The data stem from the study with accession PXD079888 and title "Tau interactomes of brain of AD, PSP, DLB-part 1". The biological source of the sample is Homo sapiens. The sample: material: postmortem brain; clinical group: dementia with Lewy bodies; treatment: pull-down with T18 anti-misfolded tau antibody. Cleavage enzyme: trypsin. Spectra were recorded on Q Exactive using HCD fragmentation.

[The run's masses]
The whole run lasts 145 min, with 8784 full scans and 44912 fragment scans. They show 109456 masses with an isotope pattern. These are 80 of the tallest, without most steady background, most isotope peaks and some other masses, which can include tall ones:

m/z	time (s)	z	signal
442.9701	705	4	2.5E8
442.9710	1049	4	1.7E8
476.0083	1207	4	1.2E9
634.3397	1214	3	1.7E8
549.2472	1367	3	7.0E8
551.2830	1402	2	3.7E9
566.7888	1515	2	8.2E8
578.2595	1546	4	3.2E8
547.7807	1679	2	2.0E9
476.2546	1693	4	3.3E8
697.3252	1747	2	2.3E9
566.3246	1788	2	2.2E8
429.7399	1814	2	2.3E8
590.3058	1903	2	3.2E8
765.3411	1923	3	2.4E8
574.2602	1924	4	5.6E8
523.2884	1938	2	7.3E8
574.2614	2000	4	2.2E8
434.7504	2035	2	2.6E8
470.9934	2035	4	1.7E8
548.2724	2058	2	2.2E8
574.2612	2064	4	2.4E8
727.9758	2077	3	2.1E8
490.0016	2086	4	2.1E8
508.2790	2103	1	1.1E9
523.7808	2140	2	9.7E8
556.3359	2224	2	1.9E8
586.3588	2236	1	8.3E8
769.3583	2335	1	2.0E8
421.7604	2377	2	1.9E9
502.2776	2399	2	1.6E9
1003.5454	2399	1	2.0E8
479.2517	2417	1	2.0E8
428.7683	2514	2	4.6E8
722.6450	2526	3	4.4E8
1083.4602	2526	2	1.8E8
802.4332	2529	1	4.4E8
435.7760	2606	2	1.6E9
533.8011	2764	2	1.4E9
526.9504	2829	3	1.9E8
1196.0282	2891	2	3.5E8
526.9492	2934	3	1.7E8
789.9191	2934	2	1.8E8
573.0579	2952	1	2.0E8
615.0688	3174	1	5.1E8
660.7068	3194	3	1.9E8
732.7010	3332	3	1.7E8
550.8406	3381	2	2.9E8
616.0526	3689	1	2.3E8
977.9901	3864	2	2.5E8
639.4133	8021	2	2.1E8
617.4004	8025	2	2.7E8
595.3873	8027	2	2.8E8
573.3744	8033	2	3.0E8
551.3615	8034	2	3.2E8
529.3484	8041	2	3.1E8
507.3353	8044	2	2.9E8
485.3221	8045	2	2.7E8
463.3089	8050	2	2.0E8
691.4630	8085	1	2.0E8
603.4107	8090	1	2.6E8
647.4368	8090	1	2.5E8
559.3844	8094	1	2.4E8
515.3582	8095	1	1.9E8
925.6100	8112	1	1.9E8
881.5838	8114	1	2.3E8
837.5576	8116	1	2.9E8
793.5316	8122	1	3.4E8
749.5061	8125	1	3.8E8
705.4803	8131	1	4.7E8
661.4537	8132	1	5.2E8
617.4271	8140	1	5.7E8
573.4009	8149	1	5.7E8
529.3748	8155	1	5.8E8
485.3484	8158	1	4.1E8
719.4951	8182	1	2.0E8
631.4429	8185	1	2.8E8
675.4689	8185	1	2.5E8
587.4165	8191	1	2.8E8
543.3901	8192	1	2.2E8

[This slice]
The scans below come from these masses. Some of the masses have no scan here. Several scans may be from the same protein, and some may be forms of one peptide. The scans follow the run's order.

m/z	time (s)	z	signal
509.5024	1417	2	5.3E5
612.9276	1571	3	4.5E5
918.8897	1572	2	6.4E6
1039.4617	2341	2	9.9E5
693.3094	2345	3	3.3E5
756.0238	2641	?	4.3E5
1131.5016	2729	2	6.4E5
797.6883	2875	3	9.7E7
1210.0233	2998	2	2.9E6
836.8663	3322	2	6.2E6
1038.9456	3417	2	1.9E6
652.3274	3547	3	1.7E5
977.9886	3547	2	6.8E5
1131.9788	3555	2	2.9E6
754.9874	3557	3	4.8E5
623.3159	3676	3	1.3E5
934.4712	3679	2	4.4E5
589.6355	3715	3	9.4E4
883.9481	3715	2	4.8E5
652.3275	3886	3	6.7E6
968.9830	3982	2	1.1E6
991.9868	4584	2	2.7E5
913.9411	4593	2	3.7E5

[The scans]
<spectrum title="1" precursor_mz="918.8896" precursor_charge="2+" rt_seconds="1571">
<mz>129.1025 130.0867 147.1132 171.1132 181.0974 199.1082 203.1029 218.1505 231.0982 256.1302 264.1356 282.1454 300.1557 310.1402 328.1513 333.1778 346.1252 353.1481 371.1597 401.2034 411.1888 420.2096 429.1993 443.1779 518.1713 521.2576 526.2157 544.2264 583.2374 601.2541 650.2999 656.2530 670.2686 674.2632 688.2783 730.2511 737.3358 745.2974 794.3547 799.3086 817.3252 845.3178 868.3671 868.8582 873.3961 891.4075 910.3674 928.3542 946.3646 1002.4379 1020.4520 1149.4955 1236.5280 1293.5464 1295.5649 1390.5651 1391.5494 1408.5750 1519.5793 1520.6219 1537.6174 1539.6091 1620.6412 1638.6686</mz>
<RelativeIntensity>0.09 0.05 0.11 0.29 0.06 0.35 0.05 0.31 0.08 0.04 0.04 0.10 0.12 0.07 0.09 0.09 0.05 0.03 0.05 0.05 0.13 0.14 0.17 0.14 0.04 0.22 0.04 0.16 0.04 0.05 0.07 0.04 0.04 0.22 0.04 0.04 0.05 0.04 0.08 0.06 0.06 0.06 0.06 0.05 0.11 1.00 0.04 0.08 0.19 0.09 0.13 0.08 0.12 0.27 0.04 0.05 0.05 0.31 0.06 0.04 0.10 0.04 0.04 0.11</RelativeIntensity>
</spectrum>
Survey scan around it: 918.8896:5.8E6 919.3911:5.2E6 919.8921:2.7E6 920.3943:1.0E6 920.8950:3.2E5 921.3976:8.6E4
Top candidate: TPTEDGSEEPGSETSDAK (prob. 99%)
Assigned peaks: 129.1025 is y1-H2O, 130.0867 is y1-NH3, 147.1132 is y1, 171.1132 is a2, 181.0974 is b2-H2O, 199.1082 is b2, 203.1029 is internal-TE-CO, 218.1505 is y2, 231.0982 is internal-TE, 282.1454 is b3-H2O, 300.1557 is b3, 310.1402 is internal-PTE-H2O, 328.1513 is internal-PTE, 333.1778 is y3, 346.1252 is internal-TED, 371.1597 is internal-EPGS, 401.2034 is a4, 411.1888 is b4-H2O, 420.2096 is y4, 429.1993 is b4, 443.1779 is internal-PTED, 521.2576 is y5, 526.2157 is b5-H2O, 544.2264 is b5, 583.2374 is b6-H2O, 601.2541 is b6, 650.2999 is y6, 670.2686 is b7-H2O, 688.2783 is b7, 737.3358 is y7, 794.3547 is y8, 799.3086 is b8-H2O, 817.3252 is b8, 868.3671 is y17++, 873.3961 is y9-H2O, 891.4075 is y9, 910.3674 is precursor-NH3++, 928.3542 is b9-H2O, 946.3646 is b9, 1002.4379 is y10-H2O, 1020.4520 is y10, 1149.4955 is y11, 1236.5280 is y12, 1293.5464 is y13, 1390.5651 is y14-H2O, 1391.5494 is y14-NH3, 1408.5750 is y14, 1537.6174 is y15, 1620.6412 is y16-H2O, 1638.6686 is y16

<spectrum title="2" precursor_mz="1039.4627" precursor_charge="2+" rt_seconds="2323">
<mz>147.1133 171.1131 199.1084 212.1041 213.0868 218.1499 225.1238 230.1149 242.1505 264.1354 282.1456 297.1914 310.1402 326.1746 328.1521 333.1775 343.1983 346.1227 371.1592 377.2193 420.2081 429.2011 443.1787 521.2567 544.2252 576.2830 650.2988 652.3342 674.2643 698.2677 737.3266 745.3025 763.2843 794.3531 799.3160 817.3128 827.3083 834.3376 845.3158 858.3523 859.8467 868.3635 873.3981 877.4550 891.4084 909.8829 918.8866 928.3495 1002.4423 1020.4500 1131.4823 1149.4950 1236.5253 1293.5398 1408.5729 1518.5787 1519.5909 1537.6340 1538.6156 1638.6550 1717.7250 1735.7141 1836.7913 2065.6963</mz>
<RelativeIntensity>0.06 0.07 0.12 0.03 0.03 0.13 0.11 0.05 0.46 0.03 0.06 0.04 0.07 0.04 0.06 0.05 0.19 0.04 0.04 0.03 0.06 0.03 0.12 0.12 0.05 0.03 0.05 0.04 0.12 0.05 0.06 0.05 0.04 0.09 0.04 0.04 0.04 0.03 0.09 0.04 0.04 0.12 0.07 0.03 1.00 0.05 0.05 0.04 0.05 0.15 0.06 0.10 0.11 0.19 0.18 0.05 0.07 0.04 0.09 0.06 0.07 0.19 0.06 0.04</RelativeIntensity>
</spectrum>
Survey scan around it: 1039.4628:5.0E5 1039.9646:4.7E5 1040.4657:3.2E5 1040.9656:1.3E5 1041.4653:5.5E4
Compared with scan 1, the neutral mass is about 241.15 Da heavier. The peaks in common include scan 1's y9, y10, y11, y12, y13, y14, y16 and y17++.
Top candidate: LQTPTEDGSEEPGSETSDAK (prob. 99%)
Assigned peaks: 147.1133 is y1, 171.1131 is internal-TP-CO, 199.1084 is internal-TP, 212.1041 is internal-QT-H2O, 218.1499 is y2, 225.1238 is b2-NH3, 230.1149 is internal-QT, 242.1505 is b2, 310.1402 is internal-PTE-H2O, 326.1746 is b3-NH3, 328.1521 is internal-PTE, 333.1775 is y3, 343.1983 is b3, 346.1227 is internal-TED, 371.1592 is internal-EPGS, 420.2081 is y4, 429.2011 is internal-TPTE, 443.1787 is internal-PTED, 521.2567 is y5, 650.2988 is y6, 652.3342 is b6-H2O, 737.3266 is y7, 794.3531 is y8, 859.8467 is y17-NH3++, 868.3635 is y17++, 873.3981 is y9-H2O, 891.4084 is y9, 909.8829 is y18-H2O++, 918.8866 is y18++, 1002.4423 is y10-H2O, 1020.4500 is y10, 1131.4823 is y11-H2O, 1149.4950 is y11, 1236.5253 is y12, 1293.5398 is y13, 1408.5729 is y14, 1519.5909 is y15-H2O, 1638.6550 is y16, 1735.7141 is y17

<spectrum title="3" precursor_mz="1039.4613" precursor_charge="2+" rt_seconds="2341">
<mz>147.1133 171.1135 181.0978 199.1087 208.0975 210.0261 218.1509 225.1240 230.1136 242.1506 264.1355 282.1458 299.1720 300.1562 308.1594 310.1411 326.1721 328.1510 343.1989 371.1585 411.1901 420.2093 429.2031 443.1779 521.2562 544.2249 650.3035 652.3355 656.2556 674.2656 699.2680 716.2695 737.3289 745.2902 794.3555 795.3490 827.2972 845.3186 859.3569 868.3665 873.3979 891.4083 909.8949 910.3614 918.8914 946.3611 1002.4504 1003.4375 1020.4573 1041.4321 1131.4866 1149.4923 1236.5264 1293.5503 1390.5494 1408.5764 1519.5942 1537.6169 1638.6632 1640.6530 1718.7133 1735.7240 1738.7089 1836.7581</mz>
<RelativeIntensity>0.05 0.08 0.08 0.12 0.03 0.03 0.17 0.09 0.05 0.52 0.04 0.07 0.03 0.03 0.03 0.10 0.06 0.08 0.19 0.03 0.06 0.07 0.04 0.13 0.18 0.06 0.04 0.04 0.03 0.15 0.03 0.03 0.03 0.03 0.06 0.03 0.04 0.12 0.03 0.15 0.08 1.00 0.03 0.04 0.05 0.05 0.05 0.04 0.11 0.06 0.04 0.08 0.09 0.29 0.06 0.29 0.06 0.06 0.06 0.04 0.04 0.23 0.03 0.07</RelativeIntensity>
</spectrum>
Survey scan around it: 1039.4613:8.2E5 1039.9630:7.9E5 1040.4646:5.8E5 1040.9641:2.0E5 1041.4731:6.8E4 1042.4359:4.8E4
Same precursor as scan 2 and at about the same time. Shared peaks include that scan's y11, y12, y13, y14, y16, y17, y17++ and y18++.
Top candidate: LQTPTEDGSEEPGSETSDAK (prob. 99%)
Assigned peaks: 147.1133 is y1, 171.1135 is internal-TP-CO, 181.0978 is internal-TP-H2O, 199.1087 is internal-TP, 218.1509 is y2, 225.1240 is b2-NH3, 230.1136 is internal-QT, 242.1506 is b2, 282.1458 is internal-TPT-H2O, 300.1562 is internal-TPT, 310.1411 is internal-PTE-H2O, 326.1721 is b3-NH3, 328.1510 is internal-PTE, 343.1989 is b3, 371.1585 is internal-EPGS, 420.2093 is y4, 443.1779 is internal-PTED, 521.2562 is y5, 650.3035 is y6, 652.3355 is b6-H2O, 737.3289 is y7, 794.3555 is y8, 859.3569 is y17-H2O++, 868.3665 is y17++, 873.3979 is y9-H2O, 891.4083 is y9, 918.8914 is y18++, 1002.4504 is y10-H2O, 1003.4375 is y10-NH3, 1020.4573 is y10, 1041.4321 is b10-NH3, 1131.4866 is y11-H2O, 1149.4923 is y11, 1236.5264 is y12, 1293.5503 is y13, 1390.5494 is y14-H2O, 1408.5764 is y14, 1519.5942 is y15-H2O, 1537.6169 is y15, 1638.6632 is y16, 1718.7133 is y17-NH3, 1735.7240 is y17, 1836.7581 is y18

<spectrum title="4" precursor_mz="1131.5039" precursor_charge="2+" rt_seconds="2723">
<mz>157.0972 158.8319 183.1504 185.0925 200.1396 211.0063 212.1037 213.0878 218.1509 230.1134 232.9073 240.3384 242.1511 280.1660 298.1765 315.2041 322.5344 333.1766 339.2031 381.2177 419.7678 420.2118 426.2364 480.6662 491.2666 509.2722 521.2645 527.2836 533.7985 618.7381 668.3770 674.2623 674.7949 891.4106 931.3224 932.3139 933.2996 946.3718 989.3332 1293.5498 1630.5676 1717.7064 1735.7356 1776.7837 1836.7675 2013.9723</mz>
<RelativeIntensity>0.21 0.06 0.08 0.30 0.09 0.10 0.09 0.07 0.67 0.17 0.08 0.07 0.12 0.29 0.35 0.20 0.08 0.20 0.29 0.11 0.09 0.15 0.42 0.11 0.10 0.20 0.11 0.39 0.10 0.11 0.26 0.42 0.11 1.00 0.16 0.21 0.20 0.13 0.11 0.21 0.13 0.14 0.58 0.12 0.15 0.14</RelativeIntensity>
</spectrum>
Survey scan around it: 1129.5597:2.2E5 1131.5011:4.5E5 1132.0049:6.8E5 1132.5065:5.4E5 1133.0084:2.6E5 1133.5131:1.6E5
Against scan 2, this peptide measures about 184.08 Da heavier. Recurring here: that scan's y2, y3, y4, y5, y9, y13 and y17. Moved by the same mass: that scan's b2 to 426.2364 (b4 here), b3 to 527.2836 (b5 here).
Top candidate: SPLQTPTEDGSEEPGSETSDAK (prob. 90%)
Assigned peaks: 157.0972 is a2, 185.0925 is b2, 200.1396 is y2-H2O, 212.1037 is internal-QT-H2O, 218.1509 is y2, 230.1134 is internal-QT, 242.1511 is internal-LQ, 280.1660 is b3-H2O, 298.1765 is b3, 333.1766 is y3, 339.2031 is internal-PLQ, 420.2118 is y4, 426.2364 is b4, 509.2722 is b5-H2O, 521.2645 is y5, 527.2836 is b5, 891.4106 is y9, 1293.5498 is y13, 1717.7064 is y17-H2O, 1735.7356 is y17, 1836.7675 is y18

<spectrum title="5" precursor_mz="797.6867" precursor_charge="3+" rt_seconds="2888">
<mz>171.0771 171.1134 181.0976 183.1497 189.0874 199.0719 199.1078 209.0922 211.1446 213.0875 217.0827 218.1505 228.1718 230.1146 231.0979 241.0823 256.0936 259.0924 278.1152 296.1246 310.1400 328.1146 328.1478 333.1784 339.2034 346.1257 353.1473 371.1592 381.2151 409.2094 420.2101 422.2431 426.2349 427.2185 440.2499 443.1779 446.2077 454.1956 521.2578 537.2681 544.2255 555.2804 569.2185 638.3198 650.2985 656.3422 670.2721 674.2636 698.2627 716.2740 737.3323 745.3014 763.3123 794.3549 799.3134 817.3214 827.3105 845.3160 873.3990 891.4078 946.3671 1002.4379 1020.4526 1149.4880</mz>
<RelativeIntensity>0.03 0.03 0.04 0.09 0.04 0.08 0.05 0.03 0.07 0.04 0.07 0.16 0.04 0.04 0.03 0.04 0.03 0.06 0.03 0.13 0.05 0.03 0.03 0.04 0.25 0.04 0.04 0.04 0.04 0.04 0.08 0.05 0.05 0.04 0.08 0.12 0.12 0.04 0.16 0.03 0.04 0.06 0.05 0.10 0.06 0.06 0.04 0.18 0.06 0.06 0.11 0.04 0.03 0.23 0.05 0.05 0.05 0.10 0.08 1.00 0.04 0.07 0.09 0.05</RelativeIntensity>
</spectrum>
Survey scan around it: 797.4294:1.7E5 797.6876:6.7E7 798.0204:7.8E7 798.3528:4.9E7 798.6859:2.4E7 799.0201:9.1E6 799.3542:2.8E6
Against scan 4, this peptide measures about 129.05 Da heavier. The peaks in common include scan 4's y2, y3, y4, y5 and y9. Moved by the same mass: that scan's b3 to 427.2185 (b4 here), b4 to 555.2804 (b5 here).
Top candidate: ESPLQTPTEDGSEEPGSETSDAK (prob. 99%)
Assigned peaks: 171.1134 is internal-TP-CO, 181.0976 is internal-TP-H2O, 183.1497 is internal-PL-CO, 189.0874 is a2, 199.0719 is b2-H2O, 199.1078 is internal-TP, 211.1446 is internal-PL, 213.0875 is internal-TE-H2O, 217.0827 is b2, 218.1505 is y2, 230.1146 is internal-QT, 231.0979 is internal-TE, 241.0823 is internal-EE-H2O, 259.0924 is internal-EE, 296.1246 is b3-H2O, 328.1146 is internal-TED-H2O, 333.1784 is y3, 339.2034 is internal-PLQ, 346.1257 is internal-TED, 371.1592 is internal-EPGS, 409.2094 is b4-H2O, 420.2101 is y4, 426.2349 is internal-SPLQ, 427.2185 is b4, 440.2499 is internal-PLQT, 443.1779 is internal-PTED, 446.2077 is y9++, 521.2578 is y5, 537.2681 is b5-H2O, 555.2804 is b5, 638.3198 is b6-H2O, 650.2985 is y6, 737.3323 is y7, 794.3549 is y8, 873.3990 is y9-H2O, 891.4078 is y9, 1002.4379 is y10-H2O, 1020.4526 is y10, 1149.4880 is y11

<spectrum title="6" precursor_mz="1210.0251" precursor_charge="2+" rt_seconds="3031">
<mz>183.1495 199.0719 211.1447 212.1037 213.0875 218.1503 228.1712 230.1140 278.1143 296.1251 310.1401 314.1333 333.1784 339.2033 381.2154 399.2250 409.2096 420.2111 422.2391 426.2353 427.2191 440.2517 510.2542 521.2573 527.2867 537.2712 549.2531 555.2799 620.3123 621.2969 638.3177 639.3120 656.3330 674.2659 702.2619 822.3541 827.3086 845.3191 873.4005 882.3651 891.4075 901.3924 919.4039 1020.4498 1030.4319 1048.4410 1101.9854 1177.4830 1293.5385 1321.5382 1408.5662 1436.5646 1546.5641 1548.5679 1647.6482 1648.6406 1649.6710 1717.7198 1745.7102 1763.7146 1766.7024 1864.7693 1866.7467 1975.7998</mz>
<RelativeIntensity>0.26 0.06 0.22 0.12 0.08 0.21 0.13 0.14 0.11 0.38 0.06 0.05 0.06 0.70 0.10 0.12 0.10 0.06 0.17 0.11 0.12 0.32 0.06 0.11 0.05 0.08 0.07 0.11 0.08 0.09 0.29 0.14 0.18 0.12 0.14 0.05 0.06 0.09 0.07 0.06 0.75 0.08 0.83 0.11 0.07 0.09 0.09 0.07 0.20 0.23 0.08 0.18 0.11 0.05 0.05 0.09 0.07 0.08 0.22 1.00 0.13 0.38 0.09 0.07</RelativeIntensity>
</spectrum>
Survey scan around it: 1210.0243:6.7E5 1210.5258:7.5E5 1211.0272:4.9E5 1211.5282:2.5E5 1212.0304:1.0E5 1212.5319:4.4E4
Relative to scan 5, this peptide measures about 28.00 Da heavier. Shared peaks include scan 5's b4, b5, y2, y3 and y4. Moved by the same mass: that scan's y5 to 549.2531, y8 to 822.3541, y9 to 919.4039, y10 to 1048.4410, y11 to 1177.4830.
Top candidate: ESPLQTPTEDGSEEPGSET[Formyl]SDAK (prob. 55%); alternatively ESPLQTPTEDGSEEPGS[Formyl]ETSDAK (prob. 30%)
Assigned peaks (first sequence): 183.1495 is internal-PL-CO, 199.0719 is b2-H2O, 211.1447 is internal-PL, 212.1037 is internal-QT-H2O, 218.1503 is y2, 230.1140 is internal-QT, 296.1251 is b3-H2O, 314.1333 is b3, 333.1784 is y3, 339.2033 is internal-PLQ, 399.2250 is a4, 409.2096 is b4-H2O, 420.2111 is y4, 426.2353 is internal-SPLQ, 427.2191 is b4, 440.2517 is internal-PLQT, 527.2867 is a5, 537.2712 is b5-H2O, 549.2531 is y5, 555.2799 is b5, 638.3177 is b6-H2O, 656.3330 is b6, 822.3541 is y8, 882.3651 is y17++, 901.3924 is y9-H2O, 919.4039 is y9, 1030.4319 is y10-H2O, 1048.4410 is y10, 1101.9854 is y21++, 1177.4830 is y11, 1321.5382 is y13, 1436.5646 is y14, 1548.5679 is y15-NH3, 1648.6406 is y16-H2O, 1745.7102 is y17-H2O, 1763.7146 is y17, 1864.7693 is y18, 1975.7998 is y19-NH3

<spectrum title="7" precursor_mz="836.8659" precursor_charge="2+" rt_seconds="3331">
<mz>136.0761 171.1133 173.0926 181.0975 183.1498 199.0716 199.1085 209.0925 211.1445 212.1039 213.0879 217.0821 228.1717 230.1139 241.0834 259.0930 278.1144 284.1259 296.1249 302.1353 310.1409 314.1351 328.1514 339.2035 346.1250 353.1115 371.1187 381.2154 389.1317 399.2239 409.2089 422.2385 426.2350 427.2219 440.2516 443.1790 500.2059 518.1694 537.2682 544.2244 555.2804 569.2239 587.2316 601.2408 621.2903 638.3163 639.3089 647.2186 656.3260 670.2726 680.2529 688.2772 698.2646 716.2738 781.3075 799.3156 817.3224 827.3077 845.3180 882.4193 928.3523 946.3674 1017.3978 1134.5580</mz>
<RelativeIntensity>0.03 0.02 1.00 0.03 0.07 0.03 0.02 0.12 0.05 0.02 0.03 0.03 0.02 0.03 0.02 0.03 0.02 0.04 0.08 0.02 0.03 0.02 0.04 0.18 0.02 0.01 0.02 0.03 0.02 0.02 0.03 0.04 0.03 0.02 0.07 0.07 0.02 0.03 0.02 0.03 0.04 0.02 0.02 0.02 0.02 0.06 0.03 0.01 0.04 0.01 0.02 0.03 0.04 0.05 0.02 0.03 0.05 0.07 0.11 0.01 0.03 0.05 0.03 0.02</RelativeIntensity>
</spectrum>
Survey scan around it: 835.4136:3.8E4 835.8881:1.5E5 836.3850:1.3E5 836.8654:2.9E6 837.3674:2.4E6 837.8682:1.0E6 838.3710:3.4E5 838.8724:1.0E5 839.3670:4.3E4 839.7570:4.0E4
Relative to scan 5, the neutral mass is about 718.32 Da lighter. Shared peaks include scan 5's b2, b4 and b5. Shifted by that mass: scan 5's y9 to 173.0926 (y2 here), y10 to 302.1353 (y3 here).
Top candidate: ESPLQTPTEDGSEEPG (prob. 90%)
Assigned peaks: 171.1133 is internal-TP-CO, 173.0926 is y2, 181.0975 is internal-TP-H2O, 183.1498 is internal-PL-CO, 199.0716 is b2-H2O, 199.1085 is internal-TP, 211.1445 is internal-PL, 212.1039 is internal-QT-H2O, 217.0821 is b2, 230.1139 is internal-QT, 241.0834 is internal-EE-H2O, 259.0930 is internal-EE, 284.1259 is y3-H2O, 296.1249 is b3-H2O, 302.1353 is y3, 310.1409 is internal-PTE-H2O, 314.1351 is b3, 328.1514 is internal-PTE, 339.2035 is internal-PLQ, 346.1250 is internal-TED, 389.1317 is internal-EDGS, 399.2239 is a4, 409.2089 is b4-H2O, 426.2350 is internal-SPLQ, 427.2219 is b4, 440.2516 is internal-PLQT, 443.1790 is internal-PTED, 537.2682 is b5-H2O, 555.2804 is b5, 587.2316 is internal-PTEDGS, 638.3163 is b6-H2O, 656.3260 is b6, 1017.3978 is y10

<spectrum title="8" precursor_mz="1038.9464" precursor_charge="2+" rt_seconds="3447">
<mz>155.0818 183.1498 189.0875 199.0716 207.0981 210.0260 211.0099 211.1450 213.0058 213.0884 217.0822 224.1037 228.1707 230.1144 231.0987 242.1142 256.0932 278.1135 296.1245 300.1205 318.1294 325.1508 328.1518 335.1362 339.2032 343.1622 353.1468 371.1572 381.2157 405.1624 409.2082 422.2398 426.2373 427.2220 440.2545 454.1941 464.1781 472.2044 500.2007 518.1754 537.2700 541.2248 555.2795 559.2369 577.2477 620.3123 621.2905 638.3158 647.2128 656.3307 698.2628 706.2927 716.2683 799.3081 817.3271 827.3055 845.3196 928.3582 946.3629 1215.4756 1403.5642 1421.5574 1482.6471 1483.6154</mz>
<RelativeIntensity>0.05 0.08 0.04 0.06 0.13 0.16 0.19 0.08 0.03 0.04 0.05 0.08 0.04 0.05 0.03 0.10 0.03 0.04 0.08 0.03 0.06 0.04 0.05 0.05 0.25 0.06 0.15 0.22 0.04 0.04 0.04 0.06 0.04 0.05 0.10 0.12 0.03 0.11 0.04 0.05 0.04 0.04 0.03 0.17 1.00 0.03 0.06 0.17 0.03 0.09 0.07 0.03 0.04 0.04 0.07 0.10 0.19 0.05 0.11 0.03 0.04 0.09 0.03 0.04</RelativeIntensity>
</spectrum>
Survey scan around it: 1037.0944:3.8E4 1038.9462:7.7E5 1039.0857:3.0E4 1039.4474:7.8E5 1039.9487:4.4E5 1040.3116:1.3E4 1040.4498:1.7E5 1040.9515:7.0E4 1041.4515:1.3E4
Against scan 5, the neutral mass is about 314.16 Da lighter. Shared peaks include that scan's b2, b4 and b5. Moved by the same mass: that scan's y5 to 207.0981 (y2 here), y9 to 577.2477 (y6 here), y10 to 706.2927 (y7 here).
Top candidate: ESPLQTPTEDGSEEPGSETS (prob. 90%)
Assigned peaks: 155.0818 is internal-PG, 183.1498 is internal-PL-CO, 189.0875 is a2, 199.0716 is b2-H2O, 207.0981 is y2, 211.1450 is internal-PL, 213.0884 is internal-TE-H2O, 217.0822 is b2, 224.1037 is internal-PGS-H2O, 230.1144 is internal-QT, 231.0987 is internal-TE, 242.1142 is internal-PGS, 296.1245 is b3-H2O, 318.1294 is y3-H2O, 328.1518 is internal-PTE, 339.2032 is internal-PLQ, 371.1572 is internal-EPGS, 405.1624 is y4-H2O, 409.2082 is b4-H2O, 426.2373 is internal-SPLQ, 427.2220 is b4, 440.2545 is internal-PLQT, 472.2044 is internal-PGSET, 500.2007 is internal-PTEDG, 537.2700 is b5-H2O, 555.2795 is b5, 559.2369 is y6-H2O, 577.2477 is y6, 638.3158 is b6-H2O, 656.3307 is b6, 706.2927 is y7, 817.3271 is y8-H2O, 1403.5642 is y14-H2O, 1421.5574 is y14, 1483.6154 is b14-NH3

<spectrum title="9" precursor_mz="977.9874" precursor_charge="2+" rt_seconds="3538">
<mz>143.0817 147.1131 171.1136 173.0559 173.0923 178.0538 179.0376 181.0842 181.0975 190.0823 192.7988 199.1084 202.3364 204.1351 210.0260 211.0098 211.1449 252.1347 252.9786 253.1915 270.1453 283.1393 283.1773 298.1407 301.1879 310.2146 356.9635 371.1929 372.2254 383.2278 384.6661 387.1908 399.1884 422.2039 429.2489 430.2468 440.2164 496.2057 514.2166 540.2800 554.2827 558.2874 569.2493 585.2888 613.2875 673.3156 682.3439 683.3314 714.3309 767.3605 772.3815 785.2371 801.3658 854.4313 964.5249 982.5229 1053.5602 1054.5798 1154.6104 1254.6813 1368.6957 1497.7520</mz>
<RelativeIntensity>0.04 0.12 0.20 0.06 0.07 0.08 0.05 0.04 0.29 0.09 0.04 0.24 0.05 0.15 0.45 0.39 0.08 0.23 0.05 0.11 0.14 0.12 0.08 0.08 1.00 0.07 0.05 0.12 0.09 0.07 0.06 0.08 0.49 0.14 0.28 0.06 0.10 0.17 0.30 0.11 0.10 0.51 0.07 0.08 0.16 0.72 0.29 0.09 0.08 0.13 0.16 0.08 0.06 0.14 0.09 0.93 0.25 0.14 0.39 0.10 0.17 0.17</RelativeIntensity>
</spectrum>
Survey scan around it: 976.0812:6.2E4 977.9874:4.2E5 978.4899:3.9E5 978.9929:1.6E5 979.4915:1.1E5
Top candidate: STPTAEDVTAPLVDEGAPGK (prob. 99%)
Assigned peaks: 147.1131 is y1, 171.1136 is internal-TP-CO, 173.0923 is internal-TA, 181.0975 is internal-TP-H2O, 199.1084 is internal-TP, 204.1351 is y2, 211.1449 is internal-PL, 252.1347 is internal-PTA-H2O, 270.1453 is internal-PTA, 283.1393 is internal-GAPG, 283.1773 is y3-H2O, 301.1879 is y3, 310.2146 is internal-PLV, 371.1929 is internal-TPTA, 372.2254 is y4, 383.2278 is internal-TAPL, 387.1908 is b4, 399.1884 is internal-PTAE, 429.2489 is y5, 440.2164 is b5-H2O, 514.2166 is internal-PTAED, 540.2800 is y6-H2O, 554.2827 is internal-PLVDE, 558.2874 is y6, 613.2875 is internal-PTAEDV, 673.3156 is y7, 772.3815 is y8, 801.3658 is b8, 982.5229 is y10, 1053.5602 is y11, 1154.6104 is y12, 1368.6957 is y14, 1497.7520 is y15

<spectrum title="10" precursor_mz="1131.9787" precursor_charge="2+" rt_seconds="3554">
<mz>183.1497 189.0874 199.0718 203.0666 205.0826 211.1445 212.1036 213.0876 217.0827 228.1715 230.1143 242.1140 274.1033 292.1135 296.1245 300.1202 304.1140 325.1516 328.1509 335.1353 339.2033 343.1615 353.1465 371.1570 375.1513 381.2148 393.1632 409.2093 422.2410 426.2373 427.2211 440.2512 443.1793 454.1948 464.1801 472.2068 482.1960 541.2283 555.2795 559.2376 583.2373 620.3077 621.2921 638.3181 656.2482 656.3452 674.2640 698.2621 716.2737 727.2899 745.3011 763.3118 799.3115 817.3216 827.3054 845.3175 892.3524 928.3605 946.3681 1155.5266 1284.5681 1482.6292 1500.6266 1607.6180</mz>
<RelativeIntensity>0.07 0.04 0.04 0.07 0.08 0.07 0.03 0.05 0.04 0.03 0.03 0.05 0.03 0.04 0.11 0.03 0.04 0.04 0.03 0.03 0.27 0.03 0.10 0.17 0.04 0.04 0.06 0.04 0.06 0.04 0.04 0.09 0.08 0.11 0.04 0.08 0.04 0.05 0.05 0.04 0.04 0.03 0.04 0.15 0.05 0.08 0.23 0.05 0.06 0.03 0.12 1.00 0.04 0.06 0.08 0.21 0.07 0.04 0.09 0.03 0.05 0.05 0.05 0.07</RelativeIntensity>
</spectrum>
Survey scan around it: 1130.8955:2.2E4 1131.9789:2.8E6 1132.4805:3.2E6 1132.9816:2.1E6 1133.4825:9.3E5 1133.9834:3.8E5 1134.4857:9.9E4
Relative to scan 5, this peptide measures about 128.10 Da lighter. The peaks in common include scan 5's b2, b4 and b5. Moved by the same mass: that scan's y3 to 205.0826 (y2 here), y4 to 292.1135 (y3 here), y5 to 393.1632 (y4 here), y9 to 763.3118 (y8 here), y10 to 892.3524 (y9 here).
Top candidate: ESPLQTPTEDGSEEPGSETSDA (prob. 90%)
Assigned peaks: 183.1497 is internal-PL-CO, 189.0874 is a2, 199.0718 is b2-H2O, 203.0666 is internal-SD, 205.0826 is y2, 211.1445 is internal-PL, 212.1036 is internal-QT-H2O, 217.0827 is b2, 230.1143 is internal-QT, 242.1140 is internal-PGS, 274.1033 is y3-H2O, 292.1135 is y3, 296.1245 is b3-H2O, 304.1140 is internal-TSD, 328.1509 is internal-PTE, 339.2033 is internal-PLQ, 371.1570 is internal-EPGS, 375.1513 is y4-H2O, 393.1632 is y4, 409.2093 is b4-H2O, 426.2373 is internal-SPLQ, 427.2211 is b4, 440.2512 is internal-PLQT, 443.1793 is internal-PTED, 472.2068 is internal-PGSET, 555.2795 is b5, 559.2376 is internal-PGSETS, 638.3181 is b6-H2O, 745.3011 is y8-H2O, 763.3118 is y8, 892.3524 is y9, 1155.5266 is b11, 1482.6292 is b14-H2O, 1500.6266 is b14, 1607.6180 is y16

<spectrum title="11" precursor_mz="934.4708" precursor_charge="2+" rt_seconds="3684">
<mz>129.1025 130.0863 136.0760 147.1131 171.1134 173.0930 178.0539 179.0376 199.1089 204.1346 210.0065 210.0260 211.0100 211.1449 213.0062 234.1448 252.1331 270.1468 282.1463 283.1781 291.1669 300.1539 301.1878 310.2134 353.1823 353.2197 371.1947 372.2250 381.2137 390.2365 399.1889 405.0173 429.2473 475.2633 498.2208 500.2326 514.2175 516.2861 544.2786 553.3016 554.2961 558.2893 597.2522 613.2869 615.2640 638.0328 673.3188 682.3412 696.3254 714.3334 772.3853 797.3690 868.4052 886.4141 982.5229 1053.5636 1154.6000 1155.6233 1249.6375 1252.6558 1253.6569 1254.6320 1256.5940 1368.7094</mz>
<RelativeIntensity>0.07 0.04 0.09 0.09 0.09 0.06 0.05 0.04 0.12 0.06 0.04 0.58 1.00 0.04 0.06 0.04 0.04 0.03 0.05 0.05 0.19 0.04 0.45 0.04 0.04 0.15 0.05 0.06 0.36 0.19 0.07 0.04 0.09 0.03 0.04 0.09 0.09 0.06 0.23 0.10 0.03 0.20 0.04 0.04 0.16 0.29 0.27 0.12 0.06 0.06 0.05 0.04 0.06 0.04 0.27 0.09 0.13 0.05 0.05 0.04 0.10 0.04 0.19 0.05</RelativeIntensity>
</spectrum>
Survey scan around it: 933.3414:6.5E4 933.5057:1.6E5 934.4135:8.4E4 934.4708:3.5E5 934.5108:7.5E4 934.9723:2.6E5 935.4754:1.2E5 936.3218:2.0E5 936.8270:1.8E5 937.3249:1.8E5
Against scan 9, this peptide measures about 87.03 Da lighter. Shared peaks include scan 9's y5, y6, y7, y8, y10, y11, y12 and y14. Moved by the same mass: that scan's b4 to 300.1539 (b3 here), b8 to 714.3334 (b7 here).
Top candidate: TPTAEDVTAPLVDEGAPGK (prob. 99%)
Assigned peaks: 129.1025 is y1-H2O, 130.0863 is y1-NH3, 147.1131 is y1, 171.1134 is a2, 199.1089 is b2, 204.1346 is y2, 252.1331 is internal-PTA-H2O, 270.1468 is internal-PTA, 282.1463 is b3-H2O, 283.1781 is y3-H2O, 300.1539 is b3, 301.1878 is y3, 310.2134 is internal-PLV, 353.1823 is b4-H2O, 371.1947 is b4, 372.2250 is y4, 399.1889 is internal-PTAE, 429.2473 is y5, 500.2326 is b5, 514.2175 is internal-PTAED, 558.2893 is y6, 597.2522 is b6-H2O, 613.2869 is internal-PTAEDV, 615.2640 is b6, 673.3188 is y7, 696.3254 is b7-H2O, 714.3334 is b7, 772.3853 is y8, 797.3690 is b8-H2O, 868.4052 is b9-H2O, 886.4141 is b9, 982.5229 is y10, 1053.5636 is y11, 1154.6000 is y12, 1253.6569 is y13, 1368.7094 is y14

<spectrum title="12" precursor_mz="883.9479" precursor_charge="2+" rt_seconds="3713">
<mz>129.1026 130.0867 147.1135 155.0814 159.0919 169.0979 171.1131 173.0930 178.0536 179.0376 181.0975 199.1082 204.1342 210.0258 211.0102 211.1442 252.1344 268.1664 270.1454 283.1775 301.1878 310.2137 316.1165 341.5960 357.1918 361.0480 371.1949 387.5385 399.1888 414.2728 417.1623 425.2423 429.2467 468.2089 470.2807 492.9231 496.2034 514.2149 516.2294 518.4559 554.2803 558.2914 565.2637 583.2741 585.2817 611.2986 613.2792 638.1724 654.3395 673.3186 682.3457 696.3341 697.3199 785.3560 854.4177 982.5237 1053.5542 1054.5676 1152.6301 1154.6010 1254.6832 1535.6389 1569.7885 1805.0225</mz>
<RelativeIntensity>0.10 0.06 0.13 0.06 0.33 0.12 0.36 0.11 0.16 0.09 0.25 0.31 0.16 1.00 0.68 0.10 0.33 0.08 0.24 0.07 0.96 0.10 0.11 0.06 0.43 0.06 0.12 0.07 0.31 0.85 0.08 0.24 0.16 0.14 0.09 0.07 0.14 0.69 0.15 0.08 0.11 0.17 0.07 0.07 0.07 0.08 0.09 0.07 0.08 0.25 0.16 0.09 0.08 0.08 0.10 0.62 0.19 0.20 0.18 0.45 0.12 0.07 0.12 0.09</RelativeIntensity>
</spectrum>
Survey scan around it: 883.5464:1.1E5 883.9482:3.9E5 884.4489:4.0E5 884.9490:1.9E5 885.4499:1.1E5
Against scan 11, this peptide measures about 101.05 Da lighter. The peaks in common include that scan's y2, y3, y5, y6, y7, y10, y11 and y12. Moved by the same mass: scan 11's b3 to 199.1082 (b2 here), b4 to 270.1454 (b3 here), b5 to 399.1888 (b4 here), b6 to 514.2149 (b5 here), b7 to 613.2792 (b6 here).
Top candidate: PTAEDVTAPLVDEGAPGK (prob. 99%)
Assigned peaks: 129.1026 is y1-H2O, 130.0867 is y1-NH3, 147.1135 is y1, 155.0814 is internal-PG, 169.0979 is internal-AP, 171.1131 is a2, 173.0930 is internal-TA, 181.0975 is b2-H2O, 199.1082 is b2, 204.1342 is y2, 211.1442 is internal-PL, 252.1344 is b3-H2O, 270.1454 is b3, 283.1775 is y3-H2O, 301.1878 is y3, 310.2137 is internal-PLV, 316.1165 is internal-AED, 371.1949 is a4, 399.1888 is b4, 417.1623 is internal-TAED, 425.2423 is internal-PLVD, 429.2467 is y5, 496.2034 is b5-H2O, 514.2149 is b5, 554.2803 is internal-PLVDE, 558.2914 is y6, 613.2792 is b6, 673.3186 is y7, 982.5237 is y10, 1053.5542 is y11, 1154.6010 is y12

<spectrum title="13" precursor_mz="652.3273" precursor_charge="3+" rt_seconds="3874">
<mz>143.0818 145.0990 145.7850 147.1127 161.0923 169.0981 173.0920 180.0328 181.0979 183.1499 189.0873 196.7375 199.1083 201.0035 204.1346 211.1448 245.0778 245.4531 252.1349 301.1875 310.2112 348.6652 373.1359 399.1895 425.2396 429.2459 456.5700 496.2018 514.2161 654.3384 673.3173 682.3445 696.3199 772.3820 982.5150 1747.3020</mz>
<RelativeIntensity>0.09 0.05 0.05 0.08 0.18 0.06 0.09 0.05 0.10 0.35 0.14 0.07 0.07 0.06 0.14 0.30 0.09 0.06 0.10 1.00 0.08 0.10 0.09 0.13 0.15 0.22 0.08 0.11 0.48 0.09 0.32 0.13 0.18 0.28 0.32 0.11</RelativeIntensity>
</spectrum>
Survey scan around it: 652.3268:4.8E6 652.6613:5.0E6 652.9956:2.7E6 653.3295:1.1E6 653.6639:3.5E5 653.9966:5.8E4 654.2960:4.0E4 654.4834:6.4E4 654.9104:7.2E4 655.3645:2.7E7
Same neutral mass as scan 9, in a different charge state, but 6 min later. The peaks in common include scan 9's y1, y2, y3, y5, y7, y8 and y10.
Top candidate: STPTAEDVTAPLVDEGAPGK (prob. 90%)
Assigned peaks: 145.0990 is internal-TA-CO, 147.1127 is y1, 161.0923 is a2, 169.0981 is internal-AP, 173.0920 is internal-TA, 181.0979 is internal-TP-H2O, 183.1499 is internal-PL-CO, 189.0873 is b2, 199.1083 is internal-TP, 204.1346 is y2, 211.1448 is internal-PL, 245.0778 is internal-ED, 301.1875 is y3, 310.2112 is internal-PLV, 373.1359 is internal-DEGA, 399.1895 is internal-PTAE, 425.2396 is internal-PLVD, 429.2459 is y5, 514.2161 is internal-PTAED, 673.3173 is y7, 772.3820 is y8, 982.5150 is y10

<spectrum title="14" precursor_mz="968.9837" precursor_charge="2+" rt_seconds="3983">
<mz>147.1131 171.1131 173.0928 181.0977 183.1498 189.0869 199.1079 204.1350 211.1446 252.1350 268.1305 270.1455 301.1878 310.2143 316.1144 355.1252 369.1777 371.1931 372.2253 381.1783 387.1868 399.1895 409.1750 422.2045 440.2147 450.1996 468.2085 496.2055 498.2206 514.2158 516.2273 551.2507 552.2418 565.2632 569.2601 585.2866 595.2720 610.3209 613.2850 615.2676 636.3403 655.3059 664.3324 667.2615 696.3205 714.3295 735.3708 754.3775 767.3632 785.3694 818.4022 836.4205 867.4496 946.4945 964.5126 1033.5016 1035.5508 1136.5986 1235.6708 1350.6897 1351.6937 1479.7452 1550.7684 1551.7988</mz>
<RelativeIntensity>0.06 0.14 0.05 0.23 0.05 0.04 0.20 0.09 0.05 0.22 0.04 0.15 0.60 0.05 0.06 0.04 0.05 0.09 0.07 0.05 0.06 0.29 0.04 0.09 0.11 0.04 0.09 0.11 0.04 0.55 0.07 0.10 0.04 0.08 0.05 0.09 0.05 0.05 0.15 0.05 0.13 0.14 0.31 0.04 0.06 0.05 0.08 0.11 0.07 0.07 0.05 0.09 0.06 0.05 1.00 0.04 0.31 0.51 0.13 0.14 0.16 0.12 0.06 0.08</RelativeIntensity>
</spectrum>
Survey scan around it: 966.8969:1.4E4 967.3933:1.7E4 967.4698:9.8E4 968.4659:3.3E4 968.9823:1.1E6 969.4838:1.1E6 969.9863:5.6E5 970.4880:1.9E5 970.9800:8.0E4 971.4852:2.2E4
Relative to scan 13, the neutral mass is about 18.01 Da lighter. The peaks in common include that scan's b2, y1, y2 and y3. Shifted by that mass: scan 13's y7 to 655.3059, y8 to 754.3775, y10 to 964.5126.
Top candidate: STPTAEDVTAPLVD[Dehydrated]EGAPGK (prob. 80%); alternatively STPTAEDVTAPLVDE[Dehydrated]GAPGK (prob. 5%)
Assigned peaks (first sequence): 147.1131 is y1, 171.1131 is internal-TP-CO, 173.0928 is internal-TA, 181.0977 is internal-TP-H2O, 183.1498 is internal-PL-CO, 189.0869 is b2, 199.1079 is internal-TP, 204.1350 is y2, 211.1446 is internal-PL, 252.1350 is internal-PTA-H2O, 268.1305 is b3-H2O, 270.1455 is internal-PTA, 301.1878 is y3, 310.2143 is internal-PLV, 316.1144 is internal-AED, 355.1252 is internal-D[Dehydrated]EGA, 369.1777 is b4-H2O, 371.1931 is internal-TPTA, 372.2253 is y4, 387.1868 is b4, 399.1895 is internal-PTAE, 440.2147 is b5-H2O, 514.2158 is internal-PTAED, 569.2601 is b6-H2O, 613.2850 is internal-PTAEDV, 655.3059 is y7, 754.3775 is y8, 867.4496 is y9, 946.4945 is y10-H2O, 964.5126 is y10, 1035.5508 is y11, 1136.5986 is y12, 1235.6708 is y13, 1350.6897 is y14, 1351.6937 is y14 isotope, 1479.7452 is y15, 1550.7684 is y16

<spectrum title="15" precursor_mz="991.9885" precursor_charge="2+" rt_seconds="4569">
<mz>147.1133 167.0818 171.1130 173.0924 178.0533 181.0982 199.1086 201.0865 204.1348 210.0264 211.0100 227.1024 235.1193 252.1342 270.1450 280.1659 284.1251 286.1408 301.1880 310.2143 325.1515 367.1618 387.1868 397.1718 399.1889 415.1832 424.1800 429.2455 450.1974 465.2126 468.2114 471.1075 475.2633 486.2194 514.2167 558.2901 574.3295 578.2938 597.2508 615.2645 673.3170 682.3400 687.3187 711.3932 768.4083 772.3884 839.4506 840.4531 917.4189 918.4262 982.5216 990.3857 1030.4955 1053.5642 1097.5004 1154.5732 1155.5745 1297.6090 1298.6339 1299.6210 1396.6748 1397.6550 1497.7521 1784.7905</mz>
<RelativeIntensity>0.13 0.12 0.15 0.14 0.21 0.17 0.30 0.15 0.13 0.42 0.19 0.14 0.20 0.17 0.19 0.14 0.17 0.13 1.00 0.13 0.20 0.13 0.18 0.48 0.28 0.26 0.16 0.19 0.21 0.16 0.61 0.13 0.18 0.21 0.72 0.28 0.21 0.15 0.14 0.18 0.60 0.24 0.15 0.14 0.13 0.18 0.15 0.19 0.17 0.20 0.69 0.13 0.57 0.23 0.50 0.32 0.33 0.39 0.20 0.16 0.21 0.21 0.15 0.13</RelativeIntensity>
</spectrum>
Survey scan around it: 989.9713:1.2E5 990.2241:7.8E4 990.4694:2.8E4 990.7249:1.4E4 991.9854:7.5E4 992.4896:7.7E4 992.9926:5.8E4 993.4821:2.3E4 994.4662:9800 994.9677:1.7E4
Against scan 9, the neutral mass is about 28.00 Da heavier. Shared peaks include scan 9's y3, y5, y6, y7, y8, y10, y11 and y15. Shifted by that mass: scan 9's b4 to 415.1832.
Top candidate: [Formyl]-STPTAEDVTAPLVDEGAPGK (prob. 65%); alternatively STPT[Formyl]AEDVTAPLVDEGAPGK (prob. 15%)
Assigned peaks (first sequence): 147.1133 is y1, 204.1348 is y2, 252.1342 is internal-PTA-H2O, 270.1450 is internal-PTA, 286.1408 is a3, 301.1880 is y3, 310.2143 is internal-PLV, 387.1868 is a4, 397.1718 is b4-H2O, 399.1889 is internal-PTAE, 415.1832 is b4, 429.2455 is y5, 468.2114 is b5-H2O, 486.2194 is b5, 514.2167 is internal-PTAED, 558.2901 is y6, 597.2508 is b6-H2O, 615.2645 is b6, 673.3170 is y7, 772.3884 is y8, 982.5216 is y10, 1053.5642 is y11, 1497.7521 is y15

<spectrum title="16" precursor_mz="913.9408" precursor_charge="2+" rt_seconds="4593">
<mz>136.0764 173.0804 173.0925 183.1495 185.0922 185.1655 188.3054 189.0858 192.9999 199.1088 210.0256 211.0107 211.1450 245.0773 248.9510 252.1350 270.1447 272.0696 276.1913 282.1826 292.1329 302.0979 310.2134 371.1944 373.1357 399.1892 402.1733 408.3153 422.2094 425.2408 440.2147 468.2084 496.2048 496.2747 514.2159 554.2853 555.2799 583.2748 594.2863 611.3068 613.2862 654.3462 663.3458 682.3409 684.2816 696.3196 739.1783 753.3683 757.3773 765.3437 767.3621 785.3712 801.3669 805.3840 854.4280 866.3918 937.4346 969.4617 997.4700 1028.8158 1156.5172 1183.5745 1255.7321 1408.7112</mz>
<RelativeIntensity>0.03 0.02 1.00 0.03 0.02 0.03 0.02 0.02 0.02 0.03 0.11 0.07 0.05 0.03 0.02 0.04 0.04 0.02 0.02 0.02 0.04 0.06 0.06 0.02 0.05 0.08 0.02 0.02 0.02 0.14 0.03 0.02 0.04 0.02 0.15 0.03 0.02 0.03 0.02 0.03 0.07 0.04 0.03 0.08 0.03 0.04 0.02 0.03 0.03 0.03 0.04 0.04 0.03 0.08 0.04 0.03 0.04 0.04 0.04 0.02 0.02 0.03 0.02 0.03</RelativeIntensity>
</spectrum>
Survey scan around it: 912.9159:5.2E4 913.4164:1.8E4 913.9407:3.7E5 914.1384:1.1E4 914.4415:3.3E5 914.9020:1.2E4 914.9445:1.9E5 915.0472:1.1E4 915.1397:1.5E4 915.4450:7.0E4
Relative to scan 13, this peptide measures about 128.09 Da lighter. Recurring here: scan 13's b2. Shifted by that mass: scan 13's y3 to 173.0925 (y2 here), y10 to 854.4280 (y9 here).
Top candidate: STPTAEDVTAPLVDEGAPG (prob. 80%)
Assigned peaks: 173.0925 is y2, 189.0858 is b2, 252.1350 is internal-PTA-H2O, 270.1447 is internal-PTA, 282.1826 is internal-APL, 302.0979 is internal-DEG, 310.2134 is internal-PLV, 371.1944 is internal-TPTA, 373.1357 is internal-DEGA, 399.1892 is internal-PTAE, 425.2408 is internal-PLVD, 440.2147 is b5-H2O, 514.2159 is internal-PTAED, 554.2853 is internal-PLVDE, 611.3068 is internal-PLVDEG, 613.2862 is internal-PTAEDV, 684.2816 is b7-H2O, 757.3773 is y8, 801.3669 is b8, 854.4280 is y9, 1183.5745 is b12

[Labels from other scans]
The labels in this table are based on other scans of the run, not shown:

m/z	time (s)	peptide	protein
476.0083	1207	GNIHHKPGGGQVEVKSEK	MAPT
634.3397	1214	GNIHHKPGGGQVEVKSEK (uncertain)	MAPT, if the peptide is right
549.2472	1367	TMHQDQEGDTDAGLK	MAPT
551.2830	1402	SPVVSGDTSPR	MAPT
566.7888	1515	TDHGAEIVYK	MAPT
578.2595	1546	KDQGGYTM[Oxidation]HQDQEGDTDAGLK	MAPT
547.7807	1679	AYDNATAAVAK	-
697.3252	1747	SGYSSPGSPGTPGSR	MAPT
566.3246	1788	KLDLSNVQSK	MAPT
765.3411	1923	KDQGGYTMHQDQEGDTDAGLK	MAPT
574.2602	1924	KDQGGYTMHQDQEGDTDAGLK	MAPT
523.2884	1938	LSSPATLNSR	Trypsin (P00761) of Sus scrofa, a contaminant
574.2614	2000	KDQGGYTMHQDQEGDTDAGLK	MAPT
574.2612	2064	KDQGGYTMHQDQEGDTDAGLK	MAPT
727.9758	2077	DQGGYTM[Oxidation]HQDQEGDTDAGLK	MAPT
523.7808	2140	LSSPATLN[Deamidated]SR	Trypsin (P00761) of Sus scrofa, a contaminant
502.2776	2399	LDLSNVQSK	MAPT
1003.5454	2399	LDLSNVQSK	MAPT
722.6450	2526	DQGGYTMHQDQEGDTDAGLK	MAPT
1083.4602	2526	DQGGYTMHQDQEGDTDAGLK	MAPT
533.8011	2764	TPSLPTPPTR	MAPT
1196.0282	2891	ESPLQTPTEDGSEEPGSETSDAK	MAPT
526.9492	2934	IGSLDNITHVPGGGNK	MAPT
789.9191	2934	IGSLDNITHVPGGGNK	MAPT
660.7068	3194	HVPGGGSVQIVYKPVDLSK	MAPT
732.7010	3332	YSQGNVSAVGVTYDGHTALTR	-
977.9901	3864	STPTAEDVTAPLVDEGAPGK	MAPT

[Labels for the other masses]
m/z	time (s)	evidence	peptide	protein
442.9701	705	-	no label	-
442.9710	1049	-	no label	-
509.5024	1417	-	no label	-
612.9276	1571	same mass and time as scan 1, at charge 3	TPTEDGSEEPGSETSDAK	MAPT
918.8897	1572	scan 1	TPTEDGSEEPGSETSDAK	MAPT
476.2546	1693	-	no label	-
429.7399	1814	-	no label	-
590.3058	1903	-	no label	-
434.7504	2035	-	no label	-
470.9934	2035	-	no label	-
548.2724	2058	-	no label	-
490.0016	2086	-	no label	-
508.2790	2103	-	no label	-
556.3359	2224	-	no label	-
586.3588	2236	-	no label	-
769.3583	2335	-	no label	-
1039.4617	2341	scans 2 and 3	LQTPTEDGSEEPGSETSDAK	MAPT
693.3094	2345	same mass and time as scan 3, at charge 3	LQTPTEDGSEEPGSETSDAK	MAPT
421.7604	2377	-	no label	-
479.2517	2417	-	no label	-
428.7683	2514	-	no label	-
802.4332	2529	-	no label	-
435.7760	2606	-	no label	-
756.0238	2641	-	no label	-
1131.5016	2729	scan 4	SPLQTPTEDGSEEPGSETSDAK	MAPT
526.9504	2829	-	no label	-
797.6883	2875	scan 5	ESPLQTPTEDGSEEPGSETSDAK	MAPT
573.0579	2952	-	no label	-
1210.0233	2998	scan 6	ESPLQTPTEDGSEEPGSET[Formyl]SDAK (site uncertain)	MAPT
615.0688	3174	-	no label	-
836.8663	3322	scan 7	ESPLQTPTEDGSEEPG	MAPT
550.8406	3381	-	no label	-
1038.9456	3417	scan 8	ESPLQTPTEDGSEEPGSETS	MAPT
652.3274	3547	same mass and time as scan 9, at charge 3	STPTAEDVTAPLVDEGAPGK	MAPT
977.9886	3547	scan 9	STPTAEDVTAPLVDEGAPGK	MAPT
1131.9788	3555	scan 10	ESPLQTPTEDGSEEPGSETSDA	MAPT
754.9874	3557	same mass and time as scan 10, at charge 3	ESPLQTPTEDGSEEPGSETSDA	MAPT
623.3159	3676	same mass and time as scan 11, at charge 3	TPTAEDVTAPLVDEGAPGK	MAPT
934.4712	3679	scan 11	TPTAEDVTAPLVDEGAPGK	MAPT
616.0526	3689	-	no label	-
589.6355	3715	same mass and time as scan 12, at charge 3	PTAEDVTAPLVDEGAPGK	MAPT
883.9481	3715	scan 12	PTAEDVTAPLVDEGAPGK	MAPT
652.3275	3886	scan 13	STPTAEDVTAPLVDEGAPGK	MAPT
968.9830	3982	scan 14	STPTAEDVTAPLVD[Dehydrated]EGAPGK (site uncertain)	MAPT
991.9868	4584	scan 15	[Formyl]-STPTAEDVTAPLVDEGAPGK (uncertain)	MAPT, if the peptide is right
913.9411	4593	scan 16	STPTAEDVTAPLVDEGAPG (uncertain)	MAPT, if the peptide is right
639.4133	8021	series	likely an ethoxylated polymer, one of a series with steps of C2H4O	-
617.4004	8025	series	likely an ethoxylated polymer, one of a series with steps of C2H4O	-
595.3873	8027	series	likely an ethoxylated polymer, one of a series with steps of C2H4O	-
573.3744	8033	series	likely an ethoxylated polymer, one of a series with steps of C2H4O	-
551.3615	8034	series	likely an ethoxylated polymer, one of a series with steps of C2H4O	-
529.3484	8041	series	likely an ethoxylated polymer, one of a series with steps of C2H4O	-
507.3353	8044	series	likely an ethoxylated polymer, one of a series with steps of C2H4O	-
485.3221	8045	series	likely an ethoxylated polymer, one of a series with steps of C2H4O	-
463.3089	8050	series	likely an ethoxylated polymer, one of a series with steps of C2H4O	-
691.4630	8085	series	likely an ethoxylated polymer, one of a series with steps of C2H4O	-
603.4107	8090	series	likely an ethoxylated polymer, one of a series with steps of C2H4O	-
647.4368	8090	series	likely an ethoxylated polymer, one of a series with steps of C2H4O	-
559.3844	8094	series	likely an ethoxylated polymer, one of a series with steps of C2H4O	-
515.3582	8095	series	likely an ethoxylated polymer, one of a series with steps of C2H4O	-
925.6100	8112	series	likely an ethoxylated polymer, one of a series with steps of C2H4O	-
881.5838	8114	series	likely an ethoxylated polymer, one of a series with steps of C2H4O	-
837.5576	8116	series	likely an ethoxylated polymer, one of a series with steps of C2H4O	-
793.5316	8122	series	likely an ethoxylated polymer, one of a series with steps of C2H4O	-
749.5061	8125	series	likely an ethoxylated polymer, one of a series with steps of C2H4O	-
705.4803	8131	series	likely an ethoxylated polymer, one of a series with steps of C2H4O	-
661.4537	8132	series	likely an ethoxylated polymer, one of a series with steps of C2H4O	-
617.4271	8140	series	likely an ethoxylated polymer, one of a series with steps of C2H4O	-
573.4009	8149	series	likely an ethoxylated polymer, one of a series with steps of C2H4O	-
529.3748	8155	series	likely an ethoxylated polymer, one of a series with steps of C2H4O	-
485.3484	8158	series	likely an ethoxylated polymer, one of a series with steps of C2H4O	-
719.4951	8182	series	likely an ethoxylated polymer, one of a series with steps of C2H4O	-
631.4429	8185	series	likely an ethoxylated polymer, one of a series with steps of C2H4O	-
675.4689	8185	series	likely an ethoxylated polymer, one of a series with steps of C2H4O	-
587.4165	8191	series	likely an ethoxylated polymer, one of a series with steps of C2H4O	-
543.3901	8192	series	likely an ethoxylated polymer, one of a series with steps of C2H4O	-

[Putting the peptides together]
- Scans 1, 2, 3, 4, 5, 6, 7, 8, 9, 10, 11, 12, 13 and 14: 10 peptides of Microtubule-associated protein tau (MAPT, P10636). These scans cover residues 45-87 of its 758 residues. Scans 15 and 16 may belong here too.